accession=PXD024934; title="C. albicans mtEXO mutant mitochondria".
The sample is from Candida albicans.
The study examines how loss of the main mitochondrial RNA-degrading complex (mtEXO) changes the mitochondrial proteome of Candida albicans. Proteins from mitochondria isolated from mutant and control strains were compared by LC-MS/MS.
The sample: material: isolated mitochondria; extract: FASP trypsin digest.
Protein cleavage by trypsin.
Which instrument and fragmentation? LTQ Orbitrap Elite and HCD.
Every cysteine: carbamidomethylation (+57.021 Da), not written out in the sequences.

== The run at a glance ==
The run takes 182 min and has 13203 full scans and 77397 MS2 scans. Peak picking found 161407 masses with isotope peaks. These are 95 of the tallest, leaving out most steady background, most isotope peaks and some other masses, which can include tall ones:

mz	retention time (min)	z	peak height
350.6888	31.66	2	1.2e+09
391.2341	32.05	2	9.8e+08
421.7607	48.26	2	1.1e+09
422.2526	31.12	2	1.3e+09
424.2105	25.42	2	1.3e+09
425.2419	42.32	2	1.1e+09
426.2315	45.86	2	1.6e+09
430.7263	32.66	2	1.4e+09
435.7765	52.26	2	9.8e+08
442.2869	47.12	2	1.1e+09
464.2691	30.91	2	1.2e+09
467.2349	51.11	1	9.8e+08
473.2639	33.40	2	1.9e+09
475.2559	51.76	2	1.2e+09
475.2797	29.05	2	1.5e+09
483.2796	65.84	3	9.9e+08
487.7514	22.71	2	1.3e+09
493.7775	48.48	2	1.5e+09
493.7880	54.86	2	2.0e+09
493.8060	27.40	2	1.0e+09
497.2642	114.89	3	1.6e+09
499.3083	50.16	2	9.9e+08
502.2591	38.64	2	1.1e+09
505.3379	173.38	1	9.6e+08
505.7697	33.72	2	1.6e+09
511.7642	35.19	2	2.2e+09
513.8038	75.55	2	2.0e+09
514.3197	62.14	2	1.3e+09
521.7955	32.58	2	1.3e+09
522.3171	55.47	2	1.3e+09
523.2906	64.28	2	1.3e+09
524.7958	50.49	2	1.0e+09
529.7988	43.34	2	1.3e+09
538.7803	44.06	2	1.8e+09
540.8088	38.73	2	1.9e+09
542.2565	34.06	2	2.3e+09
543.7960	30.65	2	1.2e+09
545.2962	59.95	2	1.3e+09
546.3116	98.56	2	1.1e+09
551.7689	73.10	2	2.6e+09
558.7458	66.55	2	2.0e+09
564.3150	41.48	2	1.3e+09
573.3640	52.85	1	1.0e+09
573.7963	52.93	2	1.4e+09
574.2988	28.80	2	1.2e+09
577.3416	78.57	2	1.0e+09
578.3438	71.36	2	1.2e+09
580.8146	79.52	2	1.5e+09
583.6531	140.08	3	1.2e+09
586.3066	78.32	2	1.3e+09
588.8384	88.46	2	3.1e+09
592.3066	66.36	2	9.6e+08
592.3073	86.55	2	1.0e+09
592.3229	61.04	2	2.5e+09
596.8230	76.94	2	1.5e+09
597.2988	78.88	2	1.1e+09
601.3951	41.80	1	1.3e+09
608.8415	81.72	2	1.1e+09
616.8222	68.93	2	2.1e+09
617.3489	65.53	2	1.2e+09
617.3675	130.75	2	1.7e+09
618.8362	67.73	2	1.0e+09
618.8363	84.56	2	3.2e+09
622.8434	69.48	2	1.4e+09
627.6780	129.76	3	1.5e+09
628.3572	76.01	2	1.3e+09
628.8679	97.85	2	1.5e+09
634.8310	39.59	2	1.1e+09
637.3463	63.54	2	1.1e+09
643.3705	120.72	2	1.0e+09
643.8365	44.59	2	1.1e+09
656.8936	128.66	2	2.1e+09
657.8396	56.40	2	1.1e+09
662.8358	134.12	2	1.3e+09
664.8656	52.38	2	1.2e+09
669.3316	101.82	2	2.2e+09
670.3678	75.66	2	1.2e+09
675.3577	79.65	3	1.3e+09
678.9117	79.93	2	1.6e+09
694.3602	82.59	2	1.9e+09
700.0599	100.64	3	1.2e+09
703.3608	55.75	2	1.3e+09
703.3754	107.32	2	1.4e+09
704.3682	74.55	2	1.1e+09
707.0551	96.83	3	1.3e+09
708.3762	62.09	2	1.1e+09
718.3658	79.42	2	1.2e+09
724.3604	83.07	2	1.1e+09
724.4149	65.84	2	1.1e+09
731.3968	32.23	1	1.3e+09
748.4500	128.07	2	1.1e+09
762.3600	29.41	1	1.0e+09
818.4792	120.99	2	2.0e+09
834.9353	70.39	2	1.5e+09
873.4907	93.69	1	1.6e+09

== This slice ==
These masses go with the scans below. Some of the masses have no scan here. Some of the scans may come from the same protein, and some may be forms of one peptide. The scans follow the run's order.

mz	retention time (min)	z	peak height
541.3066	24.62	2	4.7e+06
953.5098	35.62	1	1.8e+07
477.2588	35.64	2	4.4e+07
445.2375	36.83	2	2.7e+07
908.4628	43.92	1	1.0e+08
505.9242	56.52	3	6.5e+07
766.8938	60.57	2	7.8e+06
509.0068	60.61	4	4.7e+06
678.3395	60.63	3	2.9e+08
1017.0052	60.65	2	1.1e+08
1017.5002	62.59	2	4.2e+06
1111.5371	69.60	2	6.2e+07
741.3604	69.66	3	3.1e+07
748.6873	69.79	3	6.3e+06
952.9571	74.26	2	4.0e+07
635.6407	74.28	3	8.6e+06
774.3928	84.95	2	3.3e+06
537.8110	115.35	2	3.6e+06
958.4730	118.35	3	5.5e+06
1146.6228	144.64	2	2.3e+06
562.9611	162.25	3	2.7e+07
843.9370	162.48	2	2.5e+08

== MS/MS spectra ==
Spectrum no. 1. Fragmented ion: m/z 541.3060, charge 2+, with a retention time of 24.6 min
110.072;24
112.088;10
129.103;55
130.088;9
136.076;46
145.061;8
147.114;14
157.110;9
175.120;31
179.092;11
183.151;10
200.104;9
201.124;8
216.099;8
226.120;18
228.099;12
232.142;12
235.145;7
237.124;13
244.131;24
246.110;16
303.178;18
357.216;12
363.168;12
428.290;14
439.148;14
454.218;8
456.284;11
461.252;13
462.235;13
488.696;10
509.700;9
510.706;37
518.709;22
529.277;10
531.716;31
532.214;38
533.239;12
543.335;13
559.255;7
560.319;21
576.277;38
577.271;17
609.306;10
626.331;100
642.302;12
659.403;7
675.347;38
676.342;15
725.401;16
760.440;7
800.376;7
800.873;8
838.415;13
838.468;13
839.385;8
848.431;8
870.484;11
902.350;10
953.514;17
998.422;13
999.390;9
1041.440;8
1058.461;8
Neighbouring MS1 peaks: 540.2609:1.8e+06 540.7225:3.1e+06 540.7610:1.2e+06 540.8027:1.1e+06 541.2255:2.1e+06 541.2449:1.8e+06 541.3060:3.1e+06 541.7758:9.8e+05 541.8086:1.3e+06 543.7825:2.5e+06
Candidates:
1. KDIVPPEQR [0.99]
From: Tom22p (TOM22, Q59LZ9)
Ions assigned:
- y5+, 626.331
- y1+, 175.120
- b2+, 244.131
- b2-H2O+, 226.120
- y2+, 303.178
- y8+, 953.514
- y6+, 725.401
- a4+, 428.290
- b3+, 357.216
- b4+, 456.284
- y4+, 529.277
- y5-NH3+, 609.306
- imm. R-NH3, 112.088
- y1-H2O+, 157.110

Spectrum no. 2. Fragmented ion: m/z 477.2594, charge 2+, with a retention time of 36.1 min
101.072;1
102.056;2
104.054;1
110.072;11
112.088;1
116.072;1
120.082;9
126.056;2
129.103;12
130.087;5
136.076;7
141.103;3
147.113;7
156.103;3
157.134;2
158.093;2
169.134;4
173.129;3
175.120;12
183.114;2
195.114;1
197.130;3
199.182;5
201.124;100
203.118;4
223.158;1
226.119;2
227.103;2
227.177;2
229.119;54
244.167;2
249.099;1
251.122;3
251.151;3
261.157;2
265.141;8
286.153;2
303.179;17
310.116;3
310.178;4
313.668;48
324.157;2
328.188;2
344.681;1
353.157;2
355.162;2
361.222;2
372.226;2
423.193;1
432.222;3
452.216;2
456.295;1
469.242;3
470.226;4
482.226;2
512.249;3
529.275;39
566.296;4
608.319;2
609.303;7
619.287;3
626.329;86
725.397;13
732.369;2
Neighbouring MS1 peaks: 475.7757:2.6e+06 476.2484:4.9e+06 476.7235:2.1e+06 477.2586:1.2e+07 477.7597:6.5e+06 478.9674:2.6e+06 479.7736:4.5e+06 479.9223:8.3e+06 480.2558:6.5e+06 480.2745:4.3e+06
Relative to scan 1, the neutral mass is about 128.09 Da lighter. Shared peaks include scan 1's y1+, y2+, y4+, y5+ and y6+. Moved by the same mass: that scan's b3+ to 229.119 (b2+ here), b4+ to 328.188 (b3+ here).
Candidates:
1. DIVPPEQR [0.99]
From: Tom22p (TOM22, Q59LZ9)
Ions assigned:
- a2+, 201.124
- y5+, 626.329
- b2+, 229.119
- y5++, 313.668
- y4+, 529.275
- y2+, 303.179
- y6+, 725.397
- y1+, 175.120
- y4++, 265.141
- y5-NH3+, 609.303
- int VP-CO, 169.134
- b3-H2O+, 310.178
- y4-NH3+, 512.249
- int VP, 197.130
- y3+, 432.222
- y5-H2O+, 608.319
- b3+, 328.188
- int PPEQ, 452.216
- y2-NH3+, 286.153
- int PPE, 324.157
- int PE, 227.103
- y1-NH3+, 158.093
- int PEQ, 355.162
- imm. E, 102.056
- imm. R-NH3, 112.088
- int PP, 195.114
- imm. Q, 101.072

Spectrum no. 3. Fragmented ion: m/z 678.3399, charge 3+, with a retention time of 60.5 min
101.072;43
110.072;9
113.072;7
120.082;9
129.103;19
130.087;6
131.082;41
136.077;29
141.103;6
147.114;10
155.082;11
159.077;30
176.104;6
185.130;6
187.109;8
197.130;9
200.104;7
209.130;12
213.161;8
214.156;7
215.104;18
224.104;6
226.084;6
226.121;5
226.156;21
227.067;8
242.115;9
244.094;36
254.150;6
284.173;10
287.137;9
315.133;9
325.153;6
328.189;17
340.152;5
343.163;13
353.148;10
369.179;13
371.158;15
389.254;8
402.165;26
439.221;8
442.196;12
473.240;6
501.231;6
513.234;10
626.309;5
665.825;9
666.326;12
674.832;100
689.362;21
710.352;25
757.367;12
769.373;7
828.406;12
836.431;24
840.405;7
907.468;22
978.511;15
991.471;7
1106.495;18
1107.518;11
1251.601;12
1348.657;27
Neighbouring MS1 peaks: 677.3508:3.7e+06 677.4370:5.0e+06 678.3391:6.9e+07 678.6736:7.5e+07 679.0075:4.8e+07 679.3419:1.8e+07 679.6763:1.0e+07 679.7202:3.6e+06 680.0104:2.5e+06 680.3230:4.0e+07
Candidates:
1. SAQDVLAPGSEAAFGNENKK [0.99]
From: Tom22p (TOM22, Q59LZ9)
Ions assigned:
- y13++, 674.832
- imm. Q, 101.072
- a2+, 131.082
- int QD, 244.094
- b2+, 159.077
- y13+, 1348.657
- b4+, 402.165
- y14++, 710.352
- y7+, 836.431
- y8+, 907.468
- y6+, 689.362
- y1-H2O+, 129.103
- int DV, 215.104
- int DVL, 328.189
- y9+, 978.511
- int PGSE, 371.158
- int QDV, 343.163
- int PGSEA, 442.196
- y13-NH3++, 666.326
- y12+, 1251.601
- int PG, 155.082
- y1+, 147.114
- int PGSEAA, 513.234
- int PGS, 242.115
- imm. F, 120.082
- b3+, 287.137
- y13-H2O++, 665.825
- int AQD, 315.133
- int DV-CO, 187.109
- y3+, 389.254
- int VL, 213.161
- int AQ, 200.104
- a5+, 473.240
- b5+, 501.231
- int PGS-H2O, 224.104
- int LA, 185.130
- y1-NH3+, 130.087
- y12++, 626.309
- int APG, 226.121

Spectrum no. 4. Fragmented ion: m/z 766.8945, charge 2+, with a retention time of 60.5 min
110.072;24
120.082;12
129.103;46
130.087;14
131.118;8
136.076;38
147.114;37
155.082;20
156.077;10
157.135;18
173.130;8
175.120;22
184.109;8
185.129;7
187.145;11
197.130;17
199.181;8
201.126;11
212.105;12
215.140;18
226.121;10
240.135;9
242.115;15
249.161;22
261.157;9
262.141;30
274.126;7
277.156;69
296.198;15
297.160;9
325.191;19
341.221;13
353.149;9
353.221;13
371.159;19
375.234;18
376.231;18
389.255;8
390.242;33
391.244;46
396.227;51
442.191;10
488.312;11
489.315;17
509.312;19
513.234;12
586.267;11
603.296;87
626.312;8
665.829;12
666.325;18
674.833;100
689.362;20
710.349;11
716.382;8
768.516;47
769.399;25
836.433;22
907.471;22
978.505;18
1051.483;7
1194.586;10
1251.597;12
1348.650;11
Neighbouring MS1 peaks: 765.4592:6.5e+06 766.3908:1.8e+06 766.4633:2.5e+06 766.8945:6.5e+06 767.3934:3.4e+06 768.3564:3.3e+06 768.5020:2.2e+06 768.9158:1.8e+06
Relative to scan 3, this peptide measures about 500.22 Da lighter. Recurring here: that scan's y6+, y7+, y8+, y9+, y12+, y13+, y13++ and y14++.
Candidates:
1. LAPGSEAAFGNENKK [0.99]
From: Tom22p (TOM22, Q59LZ9)
Ions assigned:
- y13++, 674.833
- y1-H2O+, 129.103
- y1+, 147.114
- y8+, 907.471
- y7+, 836.433
- y6+, 689.362
- int PGSE, 371.159
- y13-NH3++, 666.325
- y9+, 978.505
- a2+, 157.135
- int PGS, 242.115
- y1-NH3+, 130.087
- y12+, 1251.597
- int PGSEAA, 513.234
- imm. F, 120.082
- y13-H2O++, 665.829
- y13+, 1348.650
- y14++, 710.349
- int APG, 226.121
- y11+, 1194.586
- b7+, 626.312
- y3+, 389.255
- b2+, 185.129

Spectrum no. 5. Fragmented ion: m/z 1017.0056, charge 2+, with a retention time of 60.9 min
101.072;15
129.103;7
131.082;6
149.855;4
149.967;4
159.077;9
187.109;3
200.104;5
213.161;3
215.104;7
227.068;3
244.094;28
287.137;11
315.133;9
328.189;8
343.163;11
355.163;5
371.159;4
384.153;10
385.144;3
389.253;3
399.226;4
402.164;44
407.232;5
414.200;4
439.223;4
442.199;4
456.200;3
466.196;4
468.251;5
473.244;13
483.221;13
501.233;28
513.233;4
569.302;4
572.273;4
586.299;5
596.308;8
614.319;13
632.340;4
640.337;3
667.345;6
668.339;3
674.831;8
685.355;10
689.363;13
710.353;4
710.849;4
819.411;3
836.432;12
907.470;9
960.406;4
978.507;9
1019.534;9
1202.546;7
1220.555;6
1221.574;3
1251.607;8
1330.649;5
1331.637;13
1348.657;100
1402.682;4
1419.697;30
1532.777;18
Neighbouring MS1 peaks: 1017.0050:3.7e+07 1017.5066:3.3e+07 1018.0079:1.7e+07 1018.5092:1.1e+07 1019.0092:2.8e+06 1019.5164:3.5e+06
Same neutral mass as scan 3, at another charge and at about the same time. Shared peaks include that scan's y6+, y7+, y8+, y9+, y12+, y13+, y13++ and y14++.
Candidates:
1. SAQDVLAPGSEAAFGNENKK [0.99]
From: Tom22p (TOM22, Q59LZ9)
Ions assigned:
- y13+, 1348.657
- b4+, 402.164
- y14+, 1419.697
- b5+, 501.233
- int QD, 244.094
- y15+, 1532.777
- imm. Q, 101.072
- b6+, 614.319
- y6+, 689.363
- b5-H2O+, 483.221
- y13-NH3+, 1331.637
- y7+, 836.432
- b3+, 287.137
- int QDV, 343.163
- b7+, 685.355
- b4-H2O+, 384.153
- y9+, 978.507
- y8+, 907.470
- int AQD, 315.133
- b2+, 159.077
- b6-H2O+, 596.308
- y12+, 1251.607
- y13++, 674.831
- int DVL, 328.189
- int DV, 215.104
- y1-H2O+, 129.103
- a2+, 131.082
- b7-H2O+, 667.345
- y13-H2O+, 1330.649
- int AQ, 200.104
- int PGSEAA, 513.233
- y14++ 13C, 710.849
- int DVLA, 399.226
- y5+, 632.340
- y14++, 710.353
- int PGSEA, 442.199
- int PGSE, 371.159
- int AQDV, 414.200
- int VL, 213.161
- y3+, 389.253
- int DV-CO, 187.109
- y7-NH3+, 819.411

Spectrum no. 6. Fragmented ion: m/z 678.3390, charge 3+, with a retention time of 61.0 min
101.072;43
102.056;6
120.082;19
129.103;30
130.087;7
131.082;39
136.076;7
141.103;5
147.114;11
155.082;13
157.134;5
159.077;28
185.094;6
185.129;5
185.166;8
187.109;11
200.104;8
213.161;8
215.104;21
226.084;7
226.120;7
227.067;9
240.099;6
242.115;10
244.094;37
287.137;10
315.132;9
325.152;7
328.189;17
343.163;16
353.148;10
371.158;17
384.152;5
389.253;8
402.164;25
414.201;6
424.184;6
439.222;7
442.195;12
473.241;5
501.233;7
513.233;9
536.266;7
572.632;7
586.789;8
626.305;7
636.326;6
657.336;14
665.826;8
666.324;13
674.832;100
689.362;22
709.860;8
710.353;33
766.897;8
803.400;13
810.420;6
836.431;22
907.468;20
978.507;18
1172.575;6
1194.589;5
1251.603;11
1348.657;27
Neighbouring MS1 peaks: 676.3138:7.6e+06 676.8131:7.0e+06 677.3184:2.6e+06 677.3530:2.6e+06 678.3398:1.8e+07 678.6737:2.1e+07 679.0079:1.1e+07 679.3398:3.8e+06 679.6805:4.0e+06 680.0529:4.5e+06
Same neutral mass as scan 5, at another charge and at about the same time. Shared peaks include that scan's y6+, y7+, y8+, y9+, y12+, y13+, y13++ and y14++.
Candidates:
1. SAQDVLAPGSEAAFGNENKK [0.99]
From: Tom22p (TOM22, Q59LZ9)
Ions assigned:
- y13++, 674.832
- imm. Q, 101.072
- a2+, 131.082
- int QD, 244.094
- y14++, 710.353
- y1-H2O+, 129.103
- b2+, 159.077
- y13+, 1348.657
- b4+, 402.164
- y6+, 689.362
- y7+, 836.431
- int DV, 215.104
- y8+, 907.468
- imm. F, 120.082
- y9+, 978.507
- int DVL, 328.189
- int PGSE, 371.158
- int QDV, 343.163
- int PG, 155.082
- y13-NH3++, 666.324
- int PGSEA, 442.195
- y1+, 147.114
- y12+, 1251.603
- int DV-CO, 187.109
- int PGS, 242.115
- b3+, 287.137
- int PGSEAA, 513.233
- int AQD, 315.132
- int VL, 213.161
- int AQ, 200.104
- y3+, 389.253
- int VL-CO, 185.166
- y15++, 766.897
- y13-H2O++, 665.826
- y1-NH3+, 130.087
- b5+, 501.233
- y12++, 626.305
- int APG, 226.120
- int AQDV, 414.201
- imm. E, 102.056
- a5+, 473.241
- y11+, 1194.589
- int LA, 185.129
- b4-H2O+, 384.152
- int LA-CO, 157.134

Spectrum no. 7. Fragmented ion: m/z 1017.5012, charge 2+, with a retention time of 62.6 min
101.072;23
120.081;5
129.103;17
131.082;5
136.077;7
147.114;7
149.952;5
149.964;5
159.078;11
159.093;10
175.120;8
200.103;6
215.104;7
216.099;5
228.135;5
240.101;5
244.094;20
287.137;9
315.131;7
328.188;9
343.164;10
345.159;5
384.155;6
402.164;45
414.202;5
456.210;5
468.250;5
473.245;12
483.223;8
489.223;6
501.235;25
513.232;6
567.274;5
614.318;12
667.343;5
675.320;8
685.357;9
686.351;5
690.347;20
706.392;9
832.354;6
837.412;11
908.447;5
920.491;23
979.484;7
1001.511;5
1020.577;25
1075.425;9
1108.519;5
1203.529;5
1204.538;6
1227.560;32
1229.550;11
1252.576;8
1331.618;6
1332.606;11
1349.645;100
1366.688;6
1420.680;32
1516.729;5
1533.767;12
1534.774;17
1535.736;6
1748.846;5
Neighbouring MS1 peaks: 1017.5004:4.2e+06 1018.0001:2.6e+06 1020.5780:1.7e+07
Relative to scan 3, this peptide measures about 0.99 Da heavier. The peaks in common include scan 3's b2+, b3+, b4+, b5+ and y1+. Moved by the same mass: that scan's y6+ to 690.347, y7+ to 837.412, y8+ to 908.447, y9+ to 979.484, y12+ to 1252.576.
Candidates:
1. SAQDVLAPGSEAAFGN(+0.98)ENKK [0.55]
2. SAQDVLAPGSEAAFGNEN(+0.98)KK [0.35]
The fragments leave the site open.
From: Tom22p (TOM22, Q59LZ9)
Ions assigned (best match):
- y13+, 1349.645
- b4+, 402.164
- y14+, 1420.680
- b5+, 501.235
- imm. Q, 101.072
- int QD, 244.094
- y6+, 690.347
- y1-H2O+, 129.103
- y15+ 13C, 1534.774
- b6+, 614.318
- y15+, 1533.767
- y7+, 837.412
- y13-NH3+, 1332.606
- b2+, 159.078
- int QDV, 343.164
- b3+, 287.137
- b7+, 685.357
- int DVL, 328.188
- b5-H2O+, 483.223
- y12+, 1252.576
- y13++, 675.320
- y9+, 979.484
- y1+, 147.114
- int DV, 215.104
- int AQD, 315.131
- b4-H2O+, 384.155
- y13-H2O+, 1331.618
- int PGSEAA, 513.232
- int AQ, 200.103
- y15-NH3+, 1516.729
- b7-H2O+, 667.343
- int QD-CO, 216.099
- y8+, 908.447
- imm. F, 120.081
- int AQDV, 414.202
- a2+, 131.082

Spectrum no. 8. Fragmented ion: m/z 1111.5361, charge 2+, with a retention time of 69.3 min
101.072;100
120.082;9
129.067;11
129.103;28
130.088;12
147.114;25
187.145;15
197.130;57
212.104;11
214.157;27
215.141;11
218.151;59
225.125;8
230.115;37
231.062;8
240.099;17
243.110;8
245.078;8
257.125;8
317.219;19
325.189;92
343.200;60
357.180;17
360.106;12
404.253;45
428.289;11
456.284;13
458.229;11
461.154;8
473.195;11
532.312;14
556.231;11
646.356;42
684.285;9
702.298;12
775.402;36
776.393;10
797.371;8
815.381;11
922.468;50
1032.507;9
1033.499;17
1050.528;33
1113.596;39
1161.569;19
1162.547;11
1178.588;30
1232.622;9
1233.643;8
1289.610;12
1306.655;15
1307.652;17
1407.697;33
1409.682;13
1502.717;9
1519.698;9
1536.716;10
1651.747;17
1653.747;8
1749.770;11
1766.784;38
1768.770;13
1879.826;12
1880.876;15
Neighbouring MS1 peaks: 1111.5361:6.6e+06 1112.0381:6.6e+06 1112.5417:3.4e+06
Candidates:
1. LTQIDDETQQQFENQSVAK [0.99]
From: Tom22p (TOM22, Q59LZ9)
Ions assigned:
- imm. Q, 101.072
- b3-H2O+, 325.189
- b3+, 343.200
- y2+, 218.151
- b2-H2O+, 197.130
- y8+, 922.468
- y4+, 404.253
- y6+, 646.356
- y15+, 1766.784
- int TQ, 230.115
- y7+, 775.402
- y9+, 1050.528
- y12+, 1407.697
- y10+, 1178.588
- y1-H2O+, 129.103
- y1+, 147.114
- y3+, 317.219
- y10-NH3+, 1161.569
- y9-NH3+, 1033.499
- y11+ 13C, 1307.652
- int QID, 357.180
- a2+, 187.145
- y11+, 1306.655
- y5+, 532.312
- b4+, 456.284
- y1-NH3+, 130.088
- int DDE, 360.106
- y11-NH3+, 1289.610
- int TQ-H2O, 212.104
- int TQID, 458.229
- y15-NH3+, 1749.770
- a4+, 428.289
- b2+, 215.141
- b7+, 815.381
- imm. F, 120.082
- int DDET, 461.154
- b7-H2O+, 797.371
- int DD, 231.062
- int NQ, 243.110
- int QQ, 257.125
- int DE, 245.078

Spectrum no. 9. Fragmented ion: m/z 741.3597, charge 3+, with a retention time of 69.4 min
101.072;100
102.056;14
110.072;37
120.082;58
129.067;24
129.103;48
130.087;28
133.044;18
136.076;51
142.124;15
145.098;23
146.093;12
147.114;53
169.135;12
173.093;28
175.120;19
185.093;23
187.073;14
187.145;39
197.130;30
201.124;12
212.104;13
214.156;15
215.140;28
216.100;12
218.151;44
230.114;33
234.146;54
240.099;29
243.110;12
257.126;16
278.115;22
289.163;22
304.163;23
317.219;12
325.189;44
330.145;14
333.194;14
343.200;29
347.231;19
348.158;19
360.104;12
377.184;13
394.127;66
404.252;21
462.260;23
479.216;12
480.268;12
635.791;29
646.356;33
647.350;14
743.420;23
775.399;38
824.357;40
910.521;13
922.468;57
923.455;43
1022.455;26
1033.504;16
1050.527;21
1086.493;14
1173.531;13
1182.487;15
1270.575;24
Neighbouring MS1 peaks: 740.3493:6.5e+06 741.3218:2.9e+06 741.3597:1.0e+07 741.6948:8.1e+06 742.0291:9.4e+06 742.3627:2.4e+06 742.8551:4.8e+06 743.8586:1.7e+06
The same neutral mass as scan 8, in a different charge state and at about the same time. The peaks in common include scan 8's y1+, y2+, y3+, y4+, y6+, y7+, y8+ and y9+.
Candidates:
1. LTQIDDETQQQFENQSVAK [0.99]
From: Tom22p (TOM22, Q59LZ9)
Ions assigned:
- imm. Q, 101.072
- imm. F, 120.082
- y8+, 922.468
- y1+, 147.114
- y1-H2O+, 129.103
- y2+, 218.151
- b3-H2O+, 325.189
- a2+, 187.145
- y7+, 775.399
- y6+, 646.356
- b2-H2O+, 197.130
- b3+, 343.200
- b2+, 215.140
- y1-NH3+, 130.087
- y9+, 1050.527
- y4+, 404.252
- y9-NH3+, 1033.504
- imm. E, 102.056
- int NQS, 330.145
- y3+, 317.219
- int DDE, 360.104
- y2-NH3+, 201.124

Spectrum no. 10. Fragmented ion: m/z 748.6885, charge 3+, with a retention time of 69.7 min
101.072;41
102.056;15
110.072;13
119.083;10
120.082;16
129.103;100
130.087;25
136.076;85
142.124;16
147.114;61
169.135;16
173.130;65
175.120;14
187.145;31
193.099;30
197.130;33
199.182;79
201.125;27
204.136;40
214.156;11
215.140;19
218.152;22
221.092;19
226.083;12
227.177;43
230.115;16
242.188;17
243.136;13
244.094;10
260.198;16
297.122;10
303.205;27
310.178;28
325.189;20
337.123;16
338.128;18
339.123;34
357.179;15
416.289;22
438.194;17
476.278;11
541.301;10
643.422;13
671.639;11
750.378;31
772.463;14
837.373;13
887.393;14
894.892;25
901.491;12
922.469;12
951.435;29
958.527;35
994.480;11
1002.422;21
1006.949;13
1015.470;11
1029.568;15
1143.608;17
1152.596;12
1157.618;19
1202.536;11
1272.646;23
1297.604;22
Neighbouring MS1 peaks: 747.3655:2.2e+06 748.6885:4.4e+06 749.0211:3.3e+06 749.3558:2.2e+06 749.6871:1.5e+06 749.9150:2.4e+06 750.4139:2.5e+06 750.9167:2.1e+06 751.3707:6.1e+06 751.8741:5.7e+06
Candidates:
1. LTQIDDETQQQFENQSVAK + a sodium ion in place of a proton (+21.982 Da) (site open) [0.40]
From: Tom22p (TOM22, Q59LZ9), if the peptide is right
Ions assigned:
- y1-H2O+, 129.103
- y1+, 147.114
- imm. Q, 101.072
- b2-H2O+, 197.130
- a2+, 187.145
- y16++, 951.435
- y2-NH3+, 201.125
- y15++, 894.892
- y1-NH3+, 130.087
- y2+, 218.152
- b3-H2O+, 325.189
- b2+, 215.140
- imm. F, 120.082
- int QID, 357.179
- imm. E, 102.056
- y17-NH3++, 1006.949
- b7+, 837.373
- y8+, 922.469
- y17++, 1015.470

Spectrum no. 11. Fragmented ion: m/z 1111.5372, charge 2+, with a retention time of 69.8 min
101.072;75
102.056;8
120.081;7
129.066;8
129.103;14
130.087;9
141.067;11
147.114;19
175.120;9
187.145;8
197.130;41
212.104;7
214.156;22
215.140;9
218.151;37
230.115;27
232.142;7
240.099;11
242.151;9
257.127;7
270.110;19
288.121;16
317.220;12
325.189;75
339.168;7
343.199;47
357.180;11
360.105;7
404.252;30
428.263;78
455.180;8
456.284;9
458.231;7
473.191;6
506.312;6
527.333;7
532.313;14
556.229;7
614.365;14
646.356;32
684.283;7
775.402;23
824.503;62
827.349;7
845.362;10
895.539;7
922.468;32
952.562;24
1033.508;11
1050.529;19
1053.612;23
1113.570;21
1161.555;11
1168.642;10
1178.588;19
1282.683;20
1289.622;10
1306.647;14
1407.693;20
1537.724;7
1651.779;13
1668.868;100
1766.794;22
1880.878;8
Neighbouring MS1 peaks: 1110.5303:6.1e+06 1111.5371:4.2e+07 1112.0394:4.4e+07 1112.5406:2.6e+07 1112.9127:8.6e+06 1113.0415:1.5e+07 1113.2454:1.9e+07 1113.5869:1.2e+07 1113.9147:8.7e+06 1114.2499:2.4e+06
Same precursor as scan 8. Recurring here: scan 8's y6+, y7+, y8+, y9+, y10+, y11+, y12+ and y15+.
Candidates:
1. LTQIDDETQQQFENQSVAK [0.99]
From: Tom22p (TOM22, Q59LZ9)
Ions assigned:
- b3-H2O+, 325.189
- imm. Q, 101.072
- b3+, 343.199
- b2-H2O+, 197.130
- y2+, 218.151
- y6+, 646.356
- y8+, 922.468
- y4+, 404.252
- int TQ, 230.115
- y7+, 775.402
- y15+, 1766.794
- int QI-CO, 214.156
- y12+, 1407.693
- y10+, 1178.588
- y1+, 147.114
- y9+, 1050.529
- y5+, 532.313
- y1-H2O+, 129.103
- y11+, 1306.647
- y14+, 1651.779
- y3+, 317.220
- y9-NH3+, 1033.508
- y10-NH3+, 1161.555
- int QID, 357.180
- y11-NH3+, 1289.622
- int QI, 242.151
- y1-NH3+, 130.087
- b4+, 456.284
- b2+, 215.140
- imm. E, 102.056
- a2+, 187.145
- int TQID, 458.231
- int TQ-H2O, 212.104
- int QQ, 257.127
- int DDE, 360.105
- imm. F, 120.081
- int IDDE, 473.191

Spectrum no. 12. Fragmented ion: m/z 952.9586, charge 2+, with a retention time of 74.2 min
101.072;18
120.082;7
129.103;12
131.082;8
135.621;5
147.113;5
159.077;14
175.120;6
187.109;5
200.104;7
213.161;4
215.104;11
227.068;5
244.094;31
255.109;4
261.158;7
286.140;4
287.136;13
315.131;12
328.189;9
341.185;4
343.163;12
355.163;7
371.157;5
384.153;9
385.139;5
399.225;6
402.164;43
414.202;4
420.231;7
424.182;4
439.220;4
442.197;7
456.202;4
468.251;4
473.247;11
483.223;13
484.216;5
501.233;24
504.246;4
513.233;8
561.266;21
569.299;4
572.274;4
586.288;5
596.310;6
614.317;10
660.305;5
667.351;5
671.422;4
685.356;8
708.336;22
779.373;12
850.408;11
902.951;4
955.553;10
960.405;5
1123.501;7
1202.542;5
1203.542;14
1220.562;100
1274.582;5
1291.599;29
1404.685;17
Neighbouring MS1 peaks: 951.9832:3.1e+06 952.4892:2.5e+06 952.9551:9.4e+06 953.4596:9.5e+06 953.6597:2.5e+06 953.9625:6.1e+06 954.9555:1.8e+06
Against scan 6, the neutral mass is about 128.09 Da lighter. Recurring here: scan 6's b2+, b3+, b4+, b5+ and y1+. Shifted by that mass: scan 6's y3+ to 261.158 (y2+ here), y6+ to 561.266 (y5+ here), y7+ to 708.336 (y6+ here), y8+ to 779.373 (y7+ here), y9+ to 850.408 (y8+ here).
Candidates:
1. SAQDVLAPGSEAAFGNENK [0.99]
From: Tom22p (TOM22, Q59LZ9)
Ions assigned:
- y12+, 1220.562
- b4+, 402.164
- int QD, 244.094
- y13+, 1291.599
- b5+, 501.233
- y6+, 708.336
- y5+, 561.266
- imm. Q, 101.072
- y14+, 1404.685
- b2+, 159.077
- y12-NH3+, 1203.542
- b5-H2O+, 483.223
- b3+, 287.136
- int AQD, 315.131
- y7+, 779.373
- y1-H2O+, 129.103
- int QDV, 343.163
- int DV, 215.104
- y8+, 850.408
- b6+, 614.317
- b4-H2O+, 384.153
- int DVL, 328.189
- a2+, 131.082
- b7+, 685.356
- int PGSEAA, 513.233
- y2+, 261.158
- y11+, 1123.501
- imm. F, 120.082
- int PGSEA, 442.197
- int AQ, 200.104
- int DVLA, 399.225
- b6-H2O+, 596.310
- int PGSE, 371.157
- y12-H2O+, 1202.542
- b7-H2O+, 667.351
- y1+, 147.113
- y13-NH3+, 1274.582
- int DV-CO, 187.109
- b4-NH3+, 385.139
- int AQDV, 414.202
- y4+, 504.246
- int VL, 213.161

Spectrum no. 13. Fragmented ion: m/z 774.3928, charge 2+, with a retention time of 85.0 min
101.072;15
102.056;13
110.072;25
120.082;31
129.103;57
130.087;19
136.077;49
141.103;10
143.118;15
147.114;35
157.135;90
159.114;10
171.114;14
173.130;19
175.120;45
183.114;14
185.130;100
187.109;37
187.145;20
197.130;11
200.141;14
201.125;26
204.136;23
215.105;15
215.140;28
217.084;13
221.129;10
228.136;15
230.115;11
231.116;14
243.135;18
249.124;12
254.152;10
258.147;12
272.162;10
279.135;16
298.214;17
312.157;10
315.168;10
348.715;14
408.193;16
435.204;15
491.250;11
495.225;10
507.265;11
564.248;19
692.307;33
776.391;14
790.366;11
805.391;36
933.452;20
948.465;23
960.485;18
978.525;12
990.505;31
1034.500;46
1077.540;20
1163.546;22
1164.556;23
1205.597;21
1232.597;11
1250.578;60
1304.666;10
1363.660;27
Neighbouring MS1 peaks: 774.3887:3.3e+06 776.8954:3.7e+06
Candidates:
1. AILSETQLQEMER [0.99]
From: Tom22p (TOM22, Q59LZ9)
Ions assigned:
- b2+, 185.130
- a2+, 157.135
- y10+, 1250.578
- y8+, 1034.500
- y1+, 175.120
- y6+, 805.391
- y5+, 692.307
- y11+, 1363.660
- y9+ 13C, 1164.556
- y9+, 1163.546
- y7+, 933.452
- y4+, 564.248
- b3+, 298.214
- imm. Q, 101.072
- y3+, 435.204
- imm. E, 102.056

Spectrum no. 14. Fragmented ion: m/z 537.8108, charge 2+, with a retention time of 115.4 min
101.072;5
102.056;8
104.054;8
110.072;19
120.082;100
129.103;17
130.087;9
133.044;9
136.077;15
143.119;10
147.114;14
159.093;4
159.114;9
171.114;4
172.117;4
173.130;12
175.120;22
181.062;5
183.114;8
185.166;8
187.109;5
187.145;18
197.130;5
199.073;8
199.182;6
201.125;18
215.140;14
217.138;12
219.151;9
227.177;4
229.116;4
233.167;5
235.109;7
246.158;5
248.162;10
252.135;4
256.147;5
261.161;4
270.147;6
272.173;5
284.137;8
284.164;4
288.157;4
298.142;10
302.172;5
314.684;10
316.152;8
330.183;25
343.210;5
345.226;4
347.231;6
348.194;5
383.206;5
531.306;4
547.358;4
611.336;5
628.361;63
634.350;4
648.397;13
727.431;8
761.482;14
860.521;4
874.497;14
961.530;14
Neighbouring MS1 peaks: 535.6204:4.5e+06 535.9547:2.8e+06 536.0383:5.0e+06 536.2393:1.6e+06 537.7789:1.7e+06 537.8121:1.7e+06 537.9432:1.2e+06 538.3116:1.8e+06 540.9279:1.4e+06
Candidates:
1. ISFVPWVAR [0.99]
From: Tubulin gamma chain (TUB4, O93807)
Ions assigned:
- imm. F, 120.082
- y5+, 628.361
- b3-H2O+, 330.183
- y1+, 175.120
- b2+, 201.125
- y8+, 961.530
- y7+, 874.497
- a2+, 173.130
- int VA-CO, 143.119
- y5++, 314.684
- b2-H2O+, 183.114
- y6+, 727.431
- int SF, 235.109
- y2+, 246.158
- y5-NH3+, 611.336
- b3+, 348.194
- int VP, 197.130
- y3+, 345.226
- y4+, 531.306
- int VA, 171.114
- imm. W, 159.093

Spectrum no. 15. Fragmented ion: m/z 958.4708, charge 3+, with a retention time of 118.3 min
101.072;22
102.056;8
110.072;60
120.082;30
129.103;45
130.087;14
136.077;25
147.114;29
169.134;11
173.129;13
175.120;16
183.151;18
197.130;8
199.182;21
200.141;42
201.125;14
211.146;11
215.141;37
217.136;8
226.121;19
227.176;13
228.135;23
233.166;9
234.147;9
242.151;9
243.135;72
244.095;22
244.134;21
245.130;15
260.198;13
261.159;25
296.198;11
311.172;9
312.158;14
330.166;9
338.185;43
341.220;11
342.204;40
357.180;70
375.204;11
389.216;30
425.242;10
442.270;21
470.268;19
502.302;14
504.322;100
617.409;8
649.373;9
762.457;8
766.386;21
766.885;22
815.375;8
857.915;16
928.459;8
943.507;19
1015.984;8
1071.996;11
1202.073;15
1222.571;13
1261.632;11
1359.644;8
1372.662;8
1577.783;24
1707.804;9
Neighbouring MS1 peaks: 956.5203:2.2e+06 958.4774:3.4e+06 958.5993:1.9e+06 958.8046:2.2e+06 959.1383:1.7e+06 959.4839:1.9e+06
Candidates:
1. IENILFNNNSNIQHDDN(+0.98)DLFLGANK [0.50]
2. IENILFNNNSNIQHDDNDLFLGANK with an M+1 precursor [0.40]
Either deamidation, or the instrument picked a heavier isotope.
From: Tubulin gamma chain (TUB4, O93807)
Ions assigned (best match):
- b2+, 243.135
- b3+, 357.180
- imm. H, 110.072
- y1-H2O+, 129.103
- a2+, 215.141
- y4+, 389.216
- imm. F, 120.082
- y1+, 147.114
- y2+, 261.159
- imm. Q, 101.072
- a4+, 442.270
- y2-NH3+, 244.134
- b4+, 470.268
- y15++, 857.915
- y5+, 502.302
- y1-NH3+, 130.087
- y11+, 1222.571
- int LFN, 375.204
- int NIL, 341.220
- y6+, 649.373
- int LGA, 242.151
- y12+, 1359.644
- imm. E, 102.056
- y7+, 762.457

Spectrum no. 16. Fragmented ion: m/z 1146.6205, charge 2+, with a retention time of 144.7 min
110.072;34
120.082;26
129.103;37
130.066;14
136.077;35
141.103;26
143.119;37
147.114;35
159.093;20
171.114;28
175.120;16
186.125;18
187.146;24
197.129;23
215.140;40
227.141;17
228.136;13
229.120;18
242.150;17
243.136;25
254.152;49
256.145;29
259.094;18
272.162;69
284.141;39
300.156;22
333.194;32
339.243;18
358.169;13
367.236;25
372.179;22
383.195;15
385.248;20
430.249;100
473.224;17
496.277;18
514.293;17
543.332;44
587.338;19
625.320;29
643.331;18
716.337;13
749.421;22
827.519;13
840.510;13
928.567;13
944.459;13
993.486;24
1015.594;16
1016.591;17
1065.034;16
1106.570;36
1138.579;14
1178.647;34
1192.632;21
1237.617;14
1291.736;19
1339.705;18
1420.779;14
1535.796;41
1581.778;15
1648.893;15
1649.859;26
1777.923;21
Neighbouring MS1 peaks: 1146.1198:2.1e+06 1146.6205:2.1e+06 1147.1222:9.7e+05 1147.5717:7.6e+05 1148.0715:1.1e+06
Candidates: unassigned

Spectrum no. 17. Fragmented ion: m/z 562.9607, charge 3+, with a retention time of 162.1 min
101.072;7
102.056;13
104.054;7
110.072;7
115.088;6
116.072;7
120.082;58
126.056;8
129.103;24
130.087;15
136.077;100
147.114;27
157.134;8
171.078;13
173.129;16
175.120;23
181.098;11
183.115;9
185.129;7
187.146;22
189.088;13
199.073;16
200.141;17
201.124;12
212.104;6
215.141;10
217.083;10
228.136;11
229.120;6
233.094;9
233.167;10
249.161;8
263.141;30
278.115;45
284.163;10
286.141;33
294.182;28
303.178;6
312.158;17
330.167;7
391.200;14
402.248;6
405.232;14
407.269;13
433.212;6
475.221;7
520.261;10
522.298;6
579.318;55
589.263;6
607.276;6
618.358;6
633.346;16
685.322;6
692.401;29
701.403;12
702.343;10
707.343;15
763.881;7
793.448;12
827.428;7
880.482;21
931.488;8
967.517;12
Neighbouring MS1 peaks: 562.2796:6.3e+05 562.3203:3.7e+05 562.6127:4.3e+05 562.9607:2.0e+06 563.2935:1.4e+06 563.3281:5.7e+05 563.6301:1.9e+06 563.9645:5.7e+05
Candidates:
1. ESIYNLSSTIGDLFK [0.99]
From: Tom22p (TOM22, Q59LZ9)
Ions assigned:
- imm. Y, 136.077
- imm. F, 120.082
- y5+, 579.318
- int YN, 278.115
- int IGD, 286.141
- y6+, 692.401
- y2+, 294.182
- y1+, 147.114
- y1-H2O+, 129.103
- int TI-CO, 187.146
- y8+, 880.482
- b3-H2O+, 312.158
- int NL-CO, 200.141
- int SI-CO, 173.129
- b2-H2O+, 199.073
- y1-NH3+, 130.087
- int IYN, 391.200
- a1+, 102.056
- a2+, 189.088
- y3+, 407.269
- y9+, 967.517
- y7+, 793.448
- int SI, 201.124
- int NL, 228.136
- b6-H2O+, 702.343
- b2+, 217.083
- int TI, 215.141
- int SI-H2O, 183.115
- b4-H2O+, 475.221
- b3+, 330.167
- b5+, 607.276
- int DL, 229.120
- b5-H2O+, 589.263
- int GDLF, 433.212
- y4+, 522.298

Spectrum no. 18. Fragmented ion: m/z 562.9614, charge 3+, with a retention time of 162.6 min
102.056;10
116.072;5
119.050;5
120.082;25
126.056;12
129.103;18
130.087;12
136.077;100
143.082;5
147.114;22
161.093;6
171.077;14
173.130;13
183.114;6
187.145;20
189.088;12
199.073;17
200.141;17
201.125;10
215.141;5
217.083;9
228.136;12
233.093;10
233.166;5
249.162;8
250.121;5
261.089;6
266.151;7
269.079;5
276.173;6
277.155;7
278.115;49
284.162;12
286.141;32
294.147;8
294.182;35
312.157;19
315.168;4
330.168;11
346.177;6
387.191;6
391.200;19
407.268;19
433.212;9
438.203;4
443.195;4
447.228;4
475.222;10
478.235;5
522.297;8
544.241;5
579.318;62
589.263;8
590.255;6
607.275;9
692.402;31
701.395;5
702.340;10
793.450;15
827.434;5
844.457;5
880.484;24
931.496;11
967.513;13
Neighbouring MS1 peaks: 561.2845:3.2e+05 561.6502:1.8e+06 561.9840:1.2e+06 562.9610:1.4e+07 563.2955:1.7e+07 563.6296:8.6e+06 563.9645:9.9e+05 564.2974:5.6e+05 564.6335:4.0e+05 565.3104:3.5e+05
The same precursor as scan 17. Shared peaks include scan 17's y2+, y3+, y4+, y5+, y6+, y7+, y8+ and y9+.
Candidates:
1. ESIYNLSSTIGDLFK [0.99]
From: Tom22p (TOM22, Q59LZ9)
Ions assigned:
- imm. Y, 136.077
- y5+, 579.318
- int YN, 278.115
- y2+, 294.182
- int IGD, 286.141
- y6+, 692.402
- imm. F, 120.082
- y8+, 880.484
- y1+, 147.114
- int TI-CO, 187.145
- int IYN, 391.200
- b3-H2O+, 312.157
- y3+, 407.268
- y1-H2O+, 129.103
- b2-H2O+, 199.073
- int NL-CO, 200.141
- y7+, 793.450
- int SI-CO, 173.130
- y9+, 967.513
- a2+, 189.088
- int NL, 228.136
- y1-NH3+, 130.087
- b3+, 330.168
- a1+, 102.056
- b4-H2O+, 475.222
- int SI, 201.125
- b5+, 607.275
- int GDLF, 433.212
- b2+, 217.083
- b5-H2O+, 589.263
- y4+, 522.297
- y2-NH3+, 277.155
- int SI-H2O, 183.114
- b5-NH3+, 590.255
- y2-H2O+, 276.173
- int TIGD, 387.191
- int SIYN, 478.235
- int TI, 215.141
- int YN-CO, 250.121
- int NLS, 315.168

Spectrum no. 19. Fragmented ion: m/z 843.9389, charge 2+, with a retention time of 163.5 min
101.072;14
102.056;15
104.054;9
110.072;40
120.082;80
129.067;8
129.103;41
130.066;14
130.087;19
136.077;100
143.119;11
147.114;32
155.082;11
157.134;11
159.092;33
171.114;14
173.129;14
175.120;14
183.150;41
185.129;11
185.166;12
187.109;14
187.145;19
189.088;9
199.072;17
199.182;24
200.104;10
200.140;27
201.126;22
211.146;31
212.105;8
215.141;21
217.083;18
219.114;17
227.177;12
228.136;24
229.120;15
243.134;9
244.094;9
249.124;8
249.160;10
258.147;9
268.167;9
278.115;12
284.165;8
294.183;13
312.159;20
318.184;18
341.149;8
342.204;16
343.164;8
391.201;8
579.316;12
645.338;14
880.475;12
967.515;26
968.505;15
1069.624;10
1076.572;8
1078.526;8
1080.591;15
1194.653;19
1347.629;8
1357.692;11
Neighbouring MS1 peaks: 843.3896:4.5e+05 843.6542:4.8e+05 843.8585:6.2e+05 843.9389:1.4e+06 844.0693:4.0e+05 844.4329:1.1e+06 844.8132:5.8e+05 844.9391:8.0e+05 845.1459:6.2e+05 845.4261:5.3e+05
The same neutral mass as scan 18, at another charge. The peaks in common include that scan's b2+, y1+, y2+, y5+, y8+ and y9+.
Candidates:
1. ESIYNLSSTIGDLFK [0.99]
From: Tom22p (TOM22, Q59LZ9)
Ions assigned:
- imm. Y, 136.077
- imm. F, 120.082
- y1-H2O+, 129.103
- y1+, 147.114
- y9+, 967.515
- b3-H2O+, 312.159
- y11+, 1194.653
- y1-NH3+, 130.087
- b2+, 217.083
- b2-H2O+, 199.072
- a1+, 102.056
- y10+, 1080.591
- y2+, 294.183
- y5+, 579.316
- y8+, 880.475
- y12+, 1357.692
- a2+, 189.088
- int IYN, 391.201

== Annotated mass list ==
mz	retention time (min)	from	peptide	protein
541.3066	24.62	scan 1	KDIVPPEQR	TOM22
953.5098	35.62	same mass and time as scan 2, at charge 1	DIVPPEQR	TOM22
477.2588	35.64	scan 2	DIVPPEQR	TOM22
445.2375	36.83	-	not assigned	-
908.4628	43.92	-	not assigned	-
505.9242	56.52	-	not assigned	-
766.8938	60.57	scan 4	LAPGSEAAFGNENKK	TOM22
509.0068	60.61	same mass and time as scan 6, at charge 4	SAQDVLAPGSEAAFGNENKK	TOM22
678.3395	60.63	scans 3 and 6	SAQDVLAPGSEAAFGNENKK	TOM22
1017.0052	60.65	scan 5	SAQDVLAPGSEAAFGNENKK	TOM22
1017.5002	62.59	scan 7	SAQDVLAPGSEAAFGN(+0.98)ENKK (site uncertain)	TOM22
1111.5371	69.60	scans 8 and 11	LTQIDDETQQQFENQSVAK	TOM22
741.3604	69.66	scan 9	LTQIDDETQQQFENQSVAK	TOM22
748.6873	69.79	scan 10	LTQIDDETQQQFENQSVAK and a sodium ion in place of a proton (+21.982 Da), position not fixed by the fragments (only a guess)	TOM22, if the peptide is right
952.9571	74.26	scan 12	SAQDVLAPGSEAAFGNENK	TOM22
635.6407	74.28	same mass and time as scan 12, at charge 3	SAQDVLAPGSEAAFGNENK	TOM22
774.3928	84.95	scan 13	AILSETQLQEMER	TOM22
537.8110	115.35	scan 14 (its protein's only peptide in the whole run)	ISFVPWVAR	TUB4 (rests on one peptide)
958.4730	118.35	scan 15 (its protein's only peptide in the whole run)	IENILFNNNSNIQHDDN(+0.98)DLFLGANK (uncertain)	TUB4 (rests on one peptide)
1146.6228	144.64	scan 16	not assigned	-
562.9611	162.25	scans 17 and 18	ESIYNLSSTIGDLFK	TOM22
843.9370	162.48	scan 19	ESIYNLSSTIGDLFK	TOM22

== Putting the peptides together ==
- Scans 1, 2, 3, 4, 5, 6, 7, 8, 9, 11, 12, 13, 17, 18 and 19: 8 peptides of Tom22p (TOM22, Q59LZ9). These scans cover residues 4-22, 62-85, 112-124 and 131-150 of its 150 residues. Scan 10 may belong here too.
- Scans 14 and 15: 2 peptides of Tubulin gamma chain (TUB4, O93807). These scans cover residues 241-265 and 372-380 of its 502 residues.